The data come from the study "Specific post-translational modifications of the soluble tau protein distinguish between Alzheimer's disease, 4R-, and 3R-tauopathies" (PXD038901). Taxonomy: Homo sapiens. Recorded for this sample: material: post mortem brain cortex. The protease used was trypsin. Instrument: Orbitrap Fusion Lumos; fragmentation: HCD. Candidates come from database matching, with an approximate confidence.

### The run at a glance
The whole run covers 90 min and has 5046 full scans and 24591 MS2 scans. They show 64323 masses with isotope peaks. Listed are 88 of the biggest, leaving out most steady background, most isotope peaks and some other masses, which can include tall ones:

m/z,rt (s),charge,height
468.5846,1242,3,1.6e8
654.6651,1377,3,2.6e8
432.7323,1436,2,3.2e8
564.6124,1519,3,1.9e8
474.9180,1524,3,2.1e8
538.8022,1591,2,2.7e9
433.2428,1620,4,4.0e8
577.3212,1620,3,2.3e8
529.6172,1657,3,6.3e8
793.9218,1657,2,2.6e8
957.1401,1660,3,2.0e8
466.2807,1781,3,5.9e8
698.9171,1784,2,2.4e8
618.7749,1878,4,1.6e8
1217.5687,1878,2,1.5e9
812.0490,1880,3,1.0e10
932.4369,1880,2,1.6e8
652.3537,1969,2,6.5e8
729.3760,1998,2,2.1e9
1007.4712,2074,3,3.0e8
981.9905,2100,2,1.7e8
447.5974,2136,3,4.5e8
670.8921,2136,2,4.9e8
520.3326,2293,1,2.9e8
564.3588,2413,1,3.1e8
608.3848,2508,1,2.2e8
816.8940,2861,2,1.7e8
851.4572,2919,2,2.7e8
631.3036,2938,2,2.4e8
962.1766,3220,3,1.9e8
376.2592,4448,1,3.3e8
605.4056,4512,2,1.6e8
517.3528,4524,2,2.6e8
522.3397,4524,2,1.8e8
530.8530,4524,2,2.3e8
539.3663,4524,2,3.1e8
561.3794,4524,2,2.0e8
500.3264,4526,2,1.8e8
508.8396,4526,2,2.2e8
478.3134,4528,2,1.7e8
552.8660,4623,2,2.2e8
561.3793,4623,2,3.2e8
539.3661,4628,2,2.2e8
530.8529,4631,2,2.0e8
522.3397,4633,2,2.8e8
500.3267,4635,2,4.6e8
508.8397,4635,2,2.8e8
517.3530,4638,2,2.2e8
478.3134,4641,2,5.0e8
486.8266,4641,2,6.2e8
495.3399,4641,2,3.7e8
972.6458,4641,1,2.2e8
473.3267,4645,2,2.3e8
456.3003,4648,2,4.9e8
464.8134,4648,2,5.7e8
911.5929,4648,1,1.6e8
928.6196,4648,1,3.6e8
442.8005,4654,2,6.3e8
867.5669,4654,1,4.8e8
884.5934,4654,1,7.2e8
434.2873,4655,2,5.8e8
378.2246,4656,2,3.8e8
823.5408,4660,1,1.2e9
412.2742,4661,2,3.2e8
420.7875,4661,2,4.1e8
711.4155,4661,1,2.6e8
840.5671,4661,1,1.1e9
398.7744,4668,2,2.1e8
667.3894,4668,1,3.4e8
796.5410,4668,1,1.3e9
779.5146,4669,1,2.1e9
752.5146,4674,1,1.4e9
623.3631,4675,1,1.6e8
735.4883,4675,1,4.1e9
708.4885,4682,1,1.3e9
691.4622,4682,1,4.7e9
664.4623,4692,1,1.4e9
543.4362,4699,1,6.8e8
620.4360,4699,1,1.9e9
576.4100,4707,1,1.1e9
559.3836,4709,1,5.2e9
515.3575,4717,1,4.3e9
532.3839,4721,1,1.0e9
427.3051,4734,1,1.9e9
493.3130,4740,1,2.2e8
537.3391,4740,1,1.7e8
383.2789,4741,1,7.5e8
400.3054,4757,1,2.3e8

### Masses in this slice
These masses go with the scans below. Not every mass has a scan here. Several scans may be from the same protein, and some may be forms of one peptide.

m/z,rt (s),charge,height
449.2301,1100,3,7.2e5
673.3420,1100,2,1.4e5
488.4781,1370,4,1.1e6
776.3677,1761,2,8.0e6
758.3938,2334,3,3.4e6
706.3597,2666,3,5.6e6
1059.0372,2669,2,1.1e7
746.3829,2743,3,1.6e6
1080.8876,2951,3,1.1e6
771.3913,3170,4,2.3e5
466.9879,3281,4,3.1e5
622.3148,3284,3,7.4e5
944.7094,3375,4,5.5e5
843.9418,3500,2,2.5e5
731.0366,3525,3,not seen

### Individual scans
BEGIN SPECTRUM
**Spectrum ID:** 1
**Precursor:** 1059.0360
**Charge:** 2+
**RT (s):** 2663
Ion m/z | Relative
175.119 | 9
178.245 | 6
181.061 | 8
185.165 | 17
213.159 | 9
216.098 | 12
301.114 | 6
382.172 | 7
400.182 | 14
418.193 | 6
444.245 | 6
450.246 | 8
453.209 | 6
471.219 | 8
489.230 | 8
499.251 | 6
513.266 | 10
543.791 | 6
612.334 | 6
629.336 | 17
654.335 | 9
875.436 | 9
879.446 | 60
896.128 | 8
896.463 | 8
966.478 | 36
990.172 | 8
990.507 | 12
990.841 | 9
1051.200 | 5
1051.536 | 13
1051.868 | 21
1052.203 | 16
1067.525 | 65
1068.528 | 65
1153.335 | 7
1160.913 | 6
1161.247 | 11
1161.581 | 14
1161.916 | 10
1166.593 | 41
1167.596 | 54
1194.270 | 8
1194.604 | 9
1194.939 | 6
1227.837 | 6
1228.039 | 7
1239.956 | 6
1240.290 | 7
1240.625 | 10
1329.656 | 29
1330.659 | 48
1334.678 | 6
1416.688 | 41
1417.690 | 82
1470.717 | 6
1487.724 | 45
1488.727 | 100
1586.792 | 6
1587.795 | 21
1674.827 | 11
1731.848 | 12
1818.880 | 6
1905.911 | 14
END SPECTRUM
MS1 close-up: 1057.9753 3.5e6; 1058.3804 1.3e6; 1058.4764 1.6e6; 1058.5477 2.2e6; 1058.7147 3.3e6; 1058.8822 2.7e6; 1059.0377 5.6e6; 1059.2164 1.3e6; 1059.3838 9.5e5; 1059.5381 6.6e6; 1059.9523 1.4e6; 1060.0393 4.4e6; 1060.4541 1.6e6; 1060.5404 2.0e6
Peak identities:
y1: 175.119
y3: 450.246
y5: 654.335
y7: 879.446
y8: 966.478
y9: 1067.525
y10: 1166.593
y11: 1329.656
y12: 1416.688
y13: 1487.724
y14: 1586.792
b2: 213.159
b5: 444.245
b6-H2O: 513.266
b7-H2O: 612.334
a2: 185.165
y9 M+1: 1068.528
y10 M+1: 1167.596
Match: VISSGSVASYVTSPQGFQFR, probability 99%
Source protein: Basement membrane-specific heparan sulfate proteoglycan core protein (HSPG2, P98160)

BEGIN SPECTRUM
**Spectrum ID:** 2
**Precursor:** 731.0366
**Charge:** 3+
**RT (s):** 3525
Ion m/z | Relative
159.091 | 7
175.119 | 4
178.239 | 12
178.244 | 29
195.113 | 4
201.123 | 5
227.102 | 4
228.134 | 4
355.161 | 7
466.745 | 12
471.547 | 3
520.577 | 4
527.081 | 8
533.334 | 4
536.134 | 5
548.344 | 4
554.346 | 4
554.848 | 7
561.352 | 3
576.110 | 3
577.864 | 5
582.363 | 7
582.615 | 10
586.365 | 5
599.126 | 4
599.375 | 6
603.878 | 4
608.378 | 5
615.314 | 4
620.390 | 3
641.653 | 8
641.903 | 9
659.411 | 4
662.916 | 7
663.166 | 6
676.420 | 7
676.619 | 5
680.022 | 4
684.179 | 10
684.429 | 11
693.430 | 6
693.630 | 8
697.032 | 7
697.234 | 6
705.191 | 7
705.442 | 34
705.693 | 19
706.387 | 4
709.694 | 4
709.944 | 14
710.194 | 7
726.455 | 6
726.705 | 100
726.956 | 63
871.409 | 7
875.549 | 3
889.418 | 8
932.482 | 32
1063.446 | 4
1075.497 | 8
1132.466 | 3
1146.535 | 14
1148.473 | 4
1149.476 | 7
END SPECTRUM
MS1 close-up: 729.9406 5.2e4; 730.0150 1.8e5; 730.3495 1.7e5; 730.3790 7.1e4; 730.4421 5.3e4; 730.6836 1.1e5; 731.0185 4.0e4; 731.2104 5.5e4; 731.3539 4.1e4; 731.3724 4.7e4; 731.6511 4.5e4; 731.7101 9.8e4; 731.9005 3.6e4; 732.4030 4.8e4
Peak identities:
y6: 706.387
y8: 932.482
y8^2: 466.745
b7: 889.418
b8: 1075.497
b9: 1146.535
b7-H2O: 871.409
immonium W: 159.091
Match: [+43.0058]-FLVHDSFWALPEQFLGNK, probability 35%
Source protein: Basement membrane-specific heparan sulfate proteoglycan core protein (HSPG2, P98160), if the peptide is right

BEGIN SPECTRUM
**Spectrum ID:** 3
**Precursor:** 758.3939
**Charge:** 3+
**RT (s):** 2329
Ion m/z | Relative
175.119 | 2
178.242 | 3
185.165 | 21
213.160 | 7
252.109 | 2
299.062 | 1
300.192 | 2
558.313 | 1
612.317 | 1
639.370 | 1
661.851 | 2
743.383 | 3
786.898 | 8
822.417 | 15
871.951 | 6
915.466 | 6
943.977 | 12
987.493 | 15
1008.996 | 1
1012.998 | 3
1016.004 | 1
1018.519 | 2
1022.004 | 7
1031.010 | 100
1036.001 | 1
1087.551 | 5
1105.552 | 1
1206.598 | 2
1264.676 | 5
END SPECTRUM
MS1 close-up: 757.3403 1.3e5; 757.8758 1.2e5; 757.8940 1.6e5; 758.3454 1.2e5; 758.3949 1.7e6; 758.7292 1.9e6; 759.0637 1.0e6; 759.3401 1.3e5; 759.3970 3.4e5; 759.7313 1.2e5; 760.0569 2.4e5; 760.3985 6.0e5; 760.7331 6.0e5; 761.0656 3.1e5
Peak identities:
y1: 175.119
y10^2: 612.317
y11^2: 661.851
y12^2: 743.383
y13^2: 786.898
y14^2: 822.417
y15^2: 871.951
y16^2: 915.466
y17^2: 943.977
y18^2: 987.493
y19^2: 1031.010
y20^2: 1087.551
b2: 213.160
b3: 300.192
y8-NH3: 1018.519
y9-NH3: 1105.552
y10-NH3: 1206.598
y19-H2O^2: 1022.004
a2: 185.165
Match: VISSGSVASYVTSPQGFQFRR, probability 99%
Source protein: Basement membrane-specific heparan sulfate proteoglycan core protein (HSPG2, P98160)

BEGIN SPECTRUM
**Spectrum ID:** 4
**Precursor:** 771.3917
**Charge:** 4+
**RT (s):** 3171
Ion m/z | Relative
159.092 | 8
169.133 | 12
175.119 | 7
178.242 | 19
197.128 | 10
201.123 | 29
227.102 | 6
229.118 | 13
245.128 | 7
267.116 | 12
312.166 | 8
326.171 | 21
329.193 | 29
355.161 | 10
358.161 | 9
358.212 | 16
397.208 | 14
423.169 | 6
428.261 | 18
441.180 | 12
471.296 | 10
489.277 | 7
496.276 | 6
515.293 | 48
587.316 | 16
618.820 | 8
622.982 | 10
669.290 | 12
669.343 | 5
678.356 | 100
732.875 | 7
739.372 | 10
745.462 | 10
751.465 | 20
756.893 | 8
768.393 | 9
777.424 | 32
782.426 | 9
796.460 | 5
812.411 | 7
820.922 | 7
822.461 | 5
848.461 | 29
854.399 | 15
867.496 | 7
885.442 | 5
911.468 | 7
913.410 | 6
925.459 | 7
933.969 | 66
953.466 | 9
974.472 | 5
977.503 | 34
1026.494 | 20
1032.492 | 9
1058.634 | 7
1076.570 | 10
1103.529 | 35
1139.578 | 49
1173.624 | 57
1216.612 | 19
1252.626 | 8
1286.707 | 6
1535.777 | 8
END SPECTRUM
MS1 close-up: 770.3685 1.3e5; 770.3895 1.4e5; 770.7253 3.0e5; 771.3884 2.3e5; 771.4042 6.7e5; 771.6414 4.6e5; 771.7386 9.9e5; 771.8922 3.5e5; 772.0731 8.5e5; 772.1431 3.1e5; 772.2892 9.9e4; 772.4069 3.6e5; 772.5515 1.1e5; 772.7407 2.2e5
Peak identities:
y1: 175.119
y5: 489.277
y7: 739.372
y8: 854.399
y9: 953.466
y12: 1252.626
y14^2: 756.893
y15^2: 820.922
y16^2: 885.442
y17^2: 933.969
y17^3: 622.982
b8: 1032.492
b9: 1103.529
b10: 1216.612
y15-NH3^2: 812.411
y17-NH3^2: 925.459
internal PEQ: 355.161
immonium W: 159.092
Match: FLVHDSFWALPEQFLGNKVDSYGGSLR, probability 90%
Source protein: Basement membrane-specific heparan sulfate proteoglycan core protein (HSPG2, P98160)

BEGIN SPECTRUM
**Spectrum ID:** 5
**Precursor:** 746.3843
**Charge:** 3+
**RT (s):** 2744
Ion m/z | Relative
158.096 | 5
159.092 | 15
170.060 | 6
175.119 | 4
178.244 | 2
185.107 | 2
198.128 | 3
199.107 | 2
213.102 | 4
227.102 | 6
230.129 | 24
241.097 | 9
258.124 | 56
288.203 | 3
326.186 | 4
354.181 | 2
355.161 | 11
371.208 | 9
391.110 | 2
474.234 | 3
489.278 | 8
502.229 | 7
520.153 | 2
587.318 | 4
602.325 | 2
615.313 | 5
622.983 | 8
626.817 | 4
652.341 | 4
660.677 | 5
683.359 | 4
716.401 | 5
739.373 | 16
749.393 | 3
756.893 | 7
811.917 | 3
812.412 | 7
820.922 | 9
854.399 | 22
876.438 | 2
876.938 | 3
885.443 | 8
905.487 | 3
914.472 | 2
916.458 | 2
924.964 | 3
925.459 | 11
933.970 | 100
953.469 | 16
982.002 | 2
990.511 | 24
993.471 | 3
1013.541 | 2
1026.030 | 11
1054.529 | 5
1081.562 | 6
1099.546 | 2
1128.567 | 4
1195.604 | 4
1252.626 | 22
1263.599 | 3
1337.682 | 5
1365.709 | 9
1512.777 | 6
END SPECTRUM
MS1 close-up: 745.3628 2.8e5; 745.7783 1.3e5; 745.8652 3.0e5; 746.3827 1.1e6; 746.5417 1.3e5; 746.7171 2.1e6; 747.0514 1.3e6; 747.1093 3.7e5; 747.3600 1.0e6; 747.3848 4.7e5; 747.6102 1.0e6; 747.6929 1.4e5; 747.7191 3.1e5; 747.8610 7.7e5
Relative to scan 4, this peptide measures about 845.41 Da lighter. Shared peaks include that scan's y8, y9, y12, y14^2, y15^2, y16^2, y17^2 and y17^3. Moved by the same mass: scan 4's b9 to 258.124 (b2 here), b10 to 371.208 (b3 here).
Peak identities:
y1: 175.119
y2: 288.203
y5: 489.278
y6: 652.341
y7: 739.373
y8: 854.399
y9: 953.469
y10: 1081.562
y11: 1195.604
y12: 1252.626
y12^2: 626.817
y13: 1365.709
y13^2: 683.359
y14: 1512.777
y14^2: 756.893
y15^2: 820.922
y16^2: 885.443
y17^2: 933.970
y17^3: 622.983
y18^2: 990.511
y18^3: 660.677
y19^2: 1026.030
b2: 258.124
b3: 371.208
y15-H2O^2: 811.917
y15-NH3^2: 812.412
y16-H2O^2: 876.438
y16-NH3^2: 876.938
y17-H2O^2: 924.964
y17-NH3^2: 925.459
y18-NH3^2: 982.002
a2: 230.129
internal PE-CO: 199.107
internal PE: 227.102
internal PEQ: 355.161
internal PEQF: 502.229
internal PEQFL: 615.313
immonium W: 159.092
Match: WALPEQFLGNKVDSYGGSLR, probability 99%
Source protein: Basement membrane-specific heparan sulfate proteoglycan core protein (HSPG2, P98160)

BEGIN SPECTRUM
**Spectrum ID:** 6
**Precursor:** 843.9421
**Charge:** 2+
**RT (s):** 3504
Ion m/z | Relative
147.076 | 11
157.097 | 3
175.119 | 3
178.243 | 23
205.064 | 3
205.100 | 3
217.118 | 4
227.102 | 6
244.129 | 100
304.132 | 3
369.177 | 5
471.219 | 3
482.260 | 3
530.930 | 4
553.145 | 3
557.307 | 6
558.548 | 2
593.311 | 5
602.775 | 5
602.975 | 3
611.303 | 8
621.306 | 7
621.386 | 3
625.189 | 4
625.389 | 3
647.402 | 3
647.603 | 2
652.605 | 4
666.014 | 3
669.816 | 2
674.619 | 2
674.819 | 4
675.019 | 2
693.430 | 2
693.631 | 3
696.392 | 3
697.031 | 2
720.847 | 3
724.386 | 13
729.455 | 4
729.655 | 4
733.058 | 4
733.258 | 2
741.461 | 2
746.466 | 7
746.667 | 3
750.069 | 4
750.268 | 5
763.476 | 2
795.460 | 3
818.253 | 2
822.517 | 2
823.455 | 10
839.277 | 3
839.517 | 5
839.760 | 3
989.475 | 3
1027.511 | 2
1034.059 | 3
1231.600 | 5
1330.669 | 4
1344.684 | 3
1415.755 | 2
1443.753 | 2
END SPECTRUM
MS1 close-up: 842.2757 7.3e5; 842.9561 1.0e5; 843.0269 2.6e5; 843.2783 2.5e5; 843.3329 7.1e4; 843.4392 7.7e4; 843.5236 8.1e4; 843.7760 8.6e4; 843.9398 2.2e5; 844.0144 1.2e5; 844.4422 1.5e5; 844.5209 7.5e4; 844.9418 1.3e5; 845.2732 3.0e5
Peak identities:
y1: 147.076
y2: 244.129
b2: 205.064
b3: 304.132
b6: 621.306
b10: 989.475
b12: 1231.600
b13: 1344.684
b14: 1443.753
y2-NH3: 227.102
b6-CH4SO: 557.307
a6: 593.311
a14: 1415.755
internal PDGV: 369.177
internal PDGVL: 482.260
internal PDGVLE: 611.303
Match: GM[+15.9949]VFGIPDGVLELVPQ, probability 99%
Source protein: Basement membrane-specific heparan sulfate proteoglycan core protein (HSPG2, P98160)

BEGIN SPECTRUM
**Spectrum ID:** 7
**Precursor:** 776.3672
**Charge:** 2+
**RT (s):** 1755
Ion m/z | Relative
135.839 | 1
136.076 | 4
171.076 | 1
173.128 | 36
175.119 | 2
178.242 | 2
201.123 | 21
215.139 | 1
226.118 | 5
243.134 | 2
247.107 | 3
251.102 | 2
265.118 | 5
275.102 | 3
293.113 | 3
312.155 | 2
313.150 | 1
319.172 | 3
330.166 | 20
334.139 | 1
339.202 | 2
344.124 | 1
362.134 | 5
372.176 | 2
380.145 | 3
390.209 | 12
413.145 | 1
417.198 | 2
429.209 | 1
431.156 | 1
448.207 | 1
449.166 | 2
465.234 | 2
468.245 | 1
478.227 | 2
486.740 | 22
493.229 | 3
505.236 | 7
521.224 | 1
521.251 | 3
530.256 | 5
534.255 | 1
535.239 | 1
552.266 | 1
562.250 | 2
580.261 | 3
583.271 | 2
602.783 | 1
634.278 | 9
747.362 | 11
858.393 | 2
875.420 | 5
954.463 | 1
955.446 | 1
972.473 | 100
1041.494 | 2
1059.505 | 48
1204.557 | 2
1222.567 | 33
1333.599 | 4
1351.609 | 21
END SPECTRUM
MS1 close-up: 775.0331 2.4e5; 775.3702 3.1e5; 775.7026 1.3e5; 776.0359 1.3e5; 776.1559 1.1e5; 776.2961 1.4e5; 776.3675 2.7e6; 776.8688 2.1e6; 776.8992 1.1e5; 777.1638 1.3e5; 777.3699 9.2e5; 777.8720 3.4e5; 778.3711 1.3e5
Peak identities:
y1: 175.119
y3: 319.172
y4: 390.209
y5: 505.236
y6: 634.278
y7: 747.362
y8: 875.420
y9: 972.473
y9^2: 486.740
y10: 1059.505
y10^2: 530.256
y11: 1222.567
y12: 1351.609
b2: 201.123
b3: 330.166
b4: 493.229
b5: 580.261
y8-NH3: 858.393
y8-H2O^2: 429.209
y9-H2O: 954.463
y9-NH3: 955.446
y9-NH3^2: 478.227
y10-H2O: 1041.494
y10-H2O^2: 521.251
y11-H2O: 1204.557
y11-H2O^2: 602.783
y12-H2O: 1333.599
b3-H2O: 312.155
b5-H2O: 562.250
a2: 173.128
a4: 465.234
a5: 552.266
internal IE-CO: 215.139
internal PQ: 226.118
internal IE: 243.134
internal YS: 251.102
internal EY-CO: 265.118
internal EY-H2O: 275.102
internal EY: 293.113
internal SPQ: 313.150
internal PQL: 339.202
internal EYS-H2O: 362.134
internal EYS: 380.145
internal PQLE: 468.245
internal PQLED: 583.271
immonium Y: 136.076
Match: SIEYSPQLEDAGSR, probability 99%
Source protein: Basement membrane-specific heparan sulfate proteoglycan core protein (HSPG2, P98160)

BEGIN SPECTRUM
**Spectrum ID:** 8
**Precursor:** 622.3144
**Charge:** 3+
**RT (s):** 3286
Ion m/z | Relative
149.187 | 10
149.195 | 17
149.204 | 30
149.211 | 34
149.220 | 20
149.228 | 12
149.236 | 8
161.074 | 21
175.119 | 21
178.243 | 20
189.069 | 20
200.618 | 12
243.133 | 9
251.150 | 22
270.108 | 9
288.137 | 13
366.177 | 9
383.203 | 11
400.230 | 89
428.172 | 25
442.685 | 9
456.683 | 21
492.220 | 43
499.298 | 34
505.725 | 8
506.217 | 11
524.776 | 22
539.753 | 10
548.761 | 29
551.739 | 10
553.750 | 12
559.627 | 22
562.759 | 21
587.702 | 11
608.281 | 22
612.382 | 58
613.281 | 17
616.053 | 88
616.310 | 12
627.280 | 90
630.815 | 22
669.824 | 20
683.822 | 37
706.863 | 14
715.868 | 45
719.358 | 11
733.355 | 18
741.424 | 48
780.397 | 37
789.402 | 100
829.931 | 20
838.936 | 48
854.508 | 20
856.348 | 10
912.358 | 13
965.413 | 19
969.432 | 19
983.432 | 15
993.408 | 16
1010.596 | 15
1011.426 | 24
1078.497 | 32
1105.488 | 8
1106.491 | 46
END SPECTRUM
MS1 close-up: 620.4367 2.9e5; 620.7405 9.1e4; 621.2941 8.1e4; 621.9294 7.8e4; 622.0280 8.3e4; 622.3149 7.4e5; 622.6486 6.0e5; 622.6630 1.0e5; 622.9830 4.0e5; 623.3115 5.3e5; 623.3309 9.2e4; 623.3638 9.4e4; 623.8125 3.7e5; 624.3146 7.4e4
Peak identities:
y1: 175.119
y3: 400.230
y3^2: 200.618
y4: 499.298
y5: 612.382
y6: 741.424
y7: 854.508
y9: 1010.596
y11^2: 630.815
y13^2: 715.868
y14^2: 789.402
y15^2: 838.936
y15^3: 559.627
b2: 189.069
b3: 288.137
b9: 912.358
b10: 1011.426
y3-NH3: 383.203
y13-H2O^2: 706.863
y14-H2O^2: 780.397
y15-H2O^2: 829.931
b10-H2O: 993.408
b11-H2O: 1106.491
a2: 161.074
a10: 983.432
precursor-H2O^3: 616.310
internal LE: 243.133
Match: GMVFGIPDGVLELVPQR, carrying a calcium ion in place of two protons (+37.947 Da) at an undetermined site, probability 90%
Source protein: Basement membrane-specific heparan sulfate proteoglycan core protein (HSPG2, P98160)

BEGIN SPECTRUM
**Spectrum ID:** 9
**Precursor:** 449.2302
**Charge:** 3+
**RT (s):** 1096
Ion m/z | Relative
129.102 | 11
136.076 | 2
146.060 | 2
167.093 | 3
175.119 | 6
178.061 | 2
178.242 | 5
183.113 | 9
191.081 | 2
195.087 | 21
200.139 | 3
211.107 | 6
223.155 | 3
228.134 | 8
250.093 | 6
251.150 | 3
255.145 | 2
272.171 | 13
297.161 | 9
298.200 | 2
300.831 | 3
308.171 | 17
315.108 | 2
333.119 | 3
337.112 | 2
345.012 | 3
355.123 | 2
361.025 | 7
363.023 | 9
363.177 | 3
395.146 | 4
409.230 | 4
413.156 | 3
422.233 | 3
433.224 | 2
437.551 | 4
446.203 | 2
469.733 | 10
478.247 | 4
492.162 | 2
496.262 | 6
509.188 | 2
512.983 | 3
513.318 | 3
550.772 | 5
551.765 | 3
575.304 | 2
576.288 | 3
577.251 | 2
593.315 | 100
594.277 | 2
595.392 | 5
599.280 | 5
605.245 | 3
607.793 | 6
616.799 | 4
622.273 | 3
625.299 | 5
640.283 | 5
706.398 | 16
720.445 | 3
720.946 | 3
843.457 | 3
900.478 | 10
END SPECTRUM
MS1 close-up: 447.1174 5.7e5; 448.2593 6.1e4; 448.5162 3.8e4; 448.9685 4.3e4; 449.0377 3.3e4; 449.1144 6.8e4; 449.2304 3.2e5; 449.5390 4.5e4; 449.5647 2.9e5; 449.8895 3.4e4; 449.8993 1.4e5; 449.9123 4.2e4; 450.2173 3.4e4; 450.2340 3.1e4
Peak identities:
y1: 175.119
y2: 272.171
y3: 409.230
y4: 496.262
y5: 593.315
y5^2: 297.161
y6: 706.398
y7: 843.457
y7^2: 422.233
y8: 900.478
y8^3: 300.831
y10^2: 616.799
b2: 228.134
b3: 446.203
b5: 640.283
y2-NH3: 255.145
y4-H2O: 478.247
y5-H2O: 575.304
y5-NH3: 576.288
y9-H2O^2: 550.772
y10-H2O^2: 607.793
b2-NH3: 211.107
b5-H2O: 622.273
a2: 200.139
internal GH-CO: 167.093
internal GH: 195.087
internal HI-CO: 223.155
internal HI: 251.150
internal GHI: 308.171
internal NW[+31.9898]: 333.119
internal W[+31.9898]GH: 413.156
Match: LNW[+31.9898]GHIPSHPR, probability 90%
Source protein: Basement membrane-specific heparan sulfate proteoglycan core protein (HSPG2, P98160)

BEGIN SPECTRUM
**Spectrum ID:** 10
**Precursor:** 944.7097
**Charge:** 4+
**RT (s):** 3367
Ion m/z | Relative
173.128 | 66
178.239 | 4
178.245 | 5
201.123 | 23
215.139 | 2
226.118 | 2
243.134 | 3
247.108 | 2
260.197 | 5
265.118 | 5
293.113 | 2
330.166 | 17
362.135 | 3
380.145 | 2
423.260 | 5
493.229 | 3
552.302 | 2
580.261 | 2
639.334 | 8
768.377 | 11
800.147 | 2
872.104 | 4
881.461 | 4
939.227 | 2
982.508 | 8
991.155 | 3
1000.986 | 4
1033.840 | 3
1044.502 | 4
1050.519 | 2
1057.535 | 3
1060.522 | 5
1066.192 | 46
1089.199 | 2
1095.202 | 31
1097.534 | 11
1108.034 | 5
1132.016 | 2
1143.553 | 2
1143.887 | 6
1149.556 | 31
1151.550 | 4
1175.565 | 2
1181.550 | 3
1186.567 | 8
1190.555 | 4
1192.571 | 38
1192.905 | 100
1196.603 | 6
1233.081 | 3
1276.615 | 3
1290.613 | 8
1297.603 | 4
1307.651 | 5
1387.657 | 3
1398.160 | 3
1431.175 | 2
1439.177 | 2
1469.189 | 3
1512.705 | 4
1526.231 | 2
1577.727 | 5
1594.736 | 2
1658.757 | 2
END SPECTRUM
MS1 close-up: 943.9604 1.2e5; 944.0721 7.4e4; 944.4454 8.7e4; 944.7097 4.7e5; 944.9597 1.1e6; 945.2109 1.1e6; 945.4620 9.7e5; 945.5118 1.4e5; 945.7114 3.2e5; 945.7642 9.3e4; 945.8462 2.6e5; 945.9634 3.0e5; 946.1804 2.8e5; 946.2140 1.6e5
Against scan 7, the neutral mass is about 2224.09 Da heavier. The peaks in common include that scan's b2, b3, b4 and b5.
Peak identities:
y2: 260.197
y3: 423.260
y4: 552.302
y5: 639.334
y6: 768.377
y7: 881.461
y8: 982.508
y9: 1097.534
y10: 1196.603
y18^2: 1057.535
y23^2: 1307.651
y23^3: 872.104
y26^3: 991.155
y27^3: 1033.840
y28^3: 1066.192
y29^3: 1095.202
y30^3: 1149.556
y31^3: 1192.571
b2: 201.123
b3: 330.166
b4: 493.229
b5: 580.261
b23^2: 1290.613
b26-H2O^2: 1439.177
a2: 173.128
internal TL: 215.139
internal PQ: 226.118
internal IE: 243.134
internal EY-CO: 265.118
internal EY: 293.113
internal EYS-H2O: 362.135
internal EYS: 380.145
y31^3 M+1: 1192.905
Match: SIEYSPQLEDAGSREFREVSEAVVDTLESEYLK, probability 99%
Source protein: Basement membrane-specific heparan sulfate proteoglycan core protein (HSPG2, P98160)

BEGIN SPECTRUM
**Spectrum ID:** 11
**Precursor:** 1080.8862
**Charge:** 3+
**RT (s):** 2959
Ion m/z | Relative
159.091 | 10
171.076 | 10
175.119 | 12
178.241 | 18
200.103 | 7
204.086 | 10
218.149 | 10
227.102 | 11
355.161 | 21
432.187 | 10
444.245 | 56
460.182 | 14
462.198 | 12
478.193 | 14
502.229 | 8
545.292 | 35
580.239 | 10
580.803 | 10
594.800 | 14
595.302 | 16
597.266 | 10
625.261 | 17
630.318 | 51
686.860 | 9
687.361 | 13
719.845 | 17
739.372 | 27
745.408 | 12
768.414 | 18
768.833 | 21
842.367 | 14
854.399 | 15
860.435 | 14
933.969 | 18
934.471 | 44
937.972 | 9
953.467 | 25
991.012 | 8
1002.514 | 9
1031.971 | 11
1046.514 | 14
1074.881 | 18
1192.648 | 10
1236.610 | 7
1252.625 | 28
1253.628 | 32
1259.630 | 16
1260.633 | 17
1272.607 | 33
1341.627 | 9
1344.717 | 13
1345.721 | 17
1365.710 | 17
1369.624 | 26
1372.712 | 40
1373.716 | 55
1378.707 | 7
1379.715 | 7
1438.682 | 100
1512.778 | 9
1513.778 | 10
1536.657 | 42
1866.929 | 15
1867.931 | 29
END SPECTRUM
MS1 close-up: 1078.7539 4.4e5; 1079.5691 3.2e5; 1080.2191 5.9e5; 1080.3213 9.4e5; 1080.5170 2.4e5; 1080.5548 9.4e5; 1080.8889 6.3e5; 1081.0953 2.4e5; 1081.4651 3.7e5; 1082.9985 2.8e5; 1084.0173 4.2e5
Peak identities:
y1: 175.119
y7: 739.372
y8: 854.399
y9: 953.467
y12: 1252.625
y13: 1365.710
y14: 1512.778
y17: 1866.929
y17^2: 933.969
b6: 768.414
b8: 1002.514
b9^2: 594.800
b10: 1259.630
b10^2: 630.318
b11: 1372.712
b11^2: 686.860
a11: 1344.717
internal PEQ: 355.161
internal PEQF: 502.229
immonium W: 159.091
b9^2 M+1: 595.302
b11^2 M+1: 687.361
y17^2 M+1: 934.471
y12 M+1: 1253.628
b10 M+1: 1260.633
a11 M+1: 1345.721
b11 M+1: 1373.716
y14 M+1: 1513.778
y17 M+1: 1867.931
Match: RFLVHDSFWALPEQFLGNKVDSYGGSLR selected as M+2, probability 75%; RFLVHDSFWALPEQ[+0.9840]FLGNKVDSYGGSLR selected as M+1, probability 15%
Source protein: Basement membrane-specific heparan sulfate proteoglycan core protein (HSPG2, P98160)

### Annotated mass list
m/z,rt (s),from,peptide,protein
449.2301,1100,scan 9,LNW[+31.9898]GHIPSHPR,HSPG2
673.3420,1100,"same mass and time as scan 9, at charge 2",LNW[+31.9898]GHIPSHPR,HSPG2
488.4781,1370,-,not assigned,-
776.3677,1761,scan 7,SIEYSPQLEDAGSR,HSPG2
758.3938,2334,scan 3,VISSGSVASYVTSPQGFQFRR,HSPG2
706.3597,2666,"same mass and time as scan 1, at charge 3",VISSGSVASYVTSPQGFQFR,HSPG2
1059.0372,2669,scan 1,VISSGSVASYVTSPQGFQFR,HSPG2
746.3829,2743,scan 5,WALPEQFLGNKVDSYGGSLR,HSPG2
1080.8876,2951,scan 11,RFLVHDSFWALPEQFLGNKVDSYGGSLR selected as M+2 (uncertain),HSPG2
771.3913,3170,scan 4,FLVHDSFWALPEQFLGNKVDSYGGSLR,HSPG2
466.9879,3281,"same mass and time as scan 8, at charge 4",GMVFGIPDGVLELVPQR + a calcium ion in place of two protons (+37.947 Da) (site open),HSPG2
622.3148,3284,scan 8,GMVFGIPDGVLELVPQR with a calcium ion in place of two protons (+37.947 Da) (unlocalised),HSPG2
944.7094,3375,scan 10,SIEYSPQLEDAGSREFREVSEAVVDTLESEYLK,HSPG2
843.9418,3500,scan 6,GM[+15.9949]VFGIPDGVLELVPQ,HSPG2
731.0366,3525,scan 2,[+43.0058]-FLVHDSFWALPEQFLGNK (only a guess),"HSPG2, if the peptide is right"

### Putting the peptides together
- Scans 1, 3, 4, 5, 6, 7, 8, 9, 10 and 11: 10 peptides of Basement membrane-specific heparan sulfate proteoglycan core protein (HSPG2, P98160). These scans cover residues 93-125, 168-188, 442-452, 486-502 and 588-615 of its 4391 residues. Scan 2 may belong here too.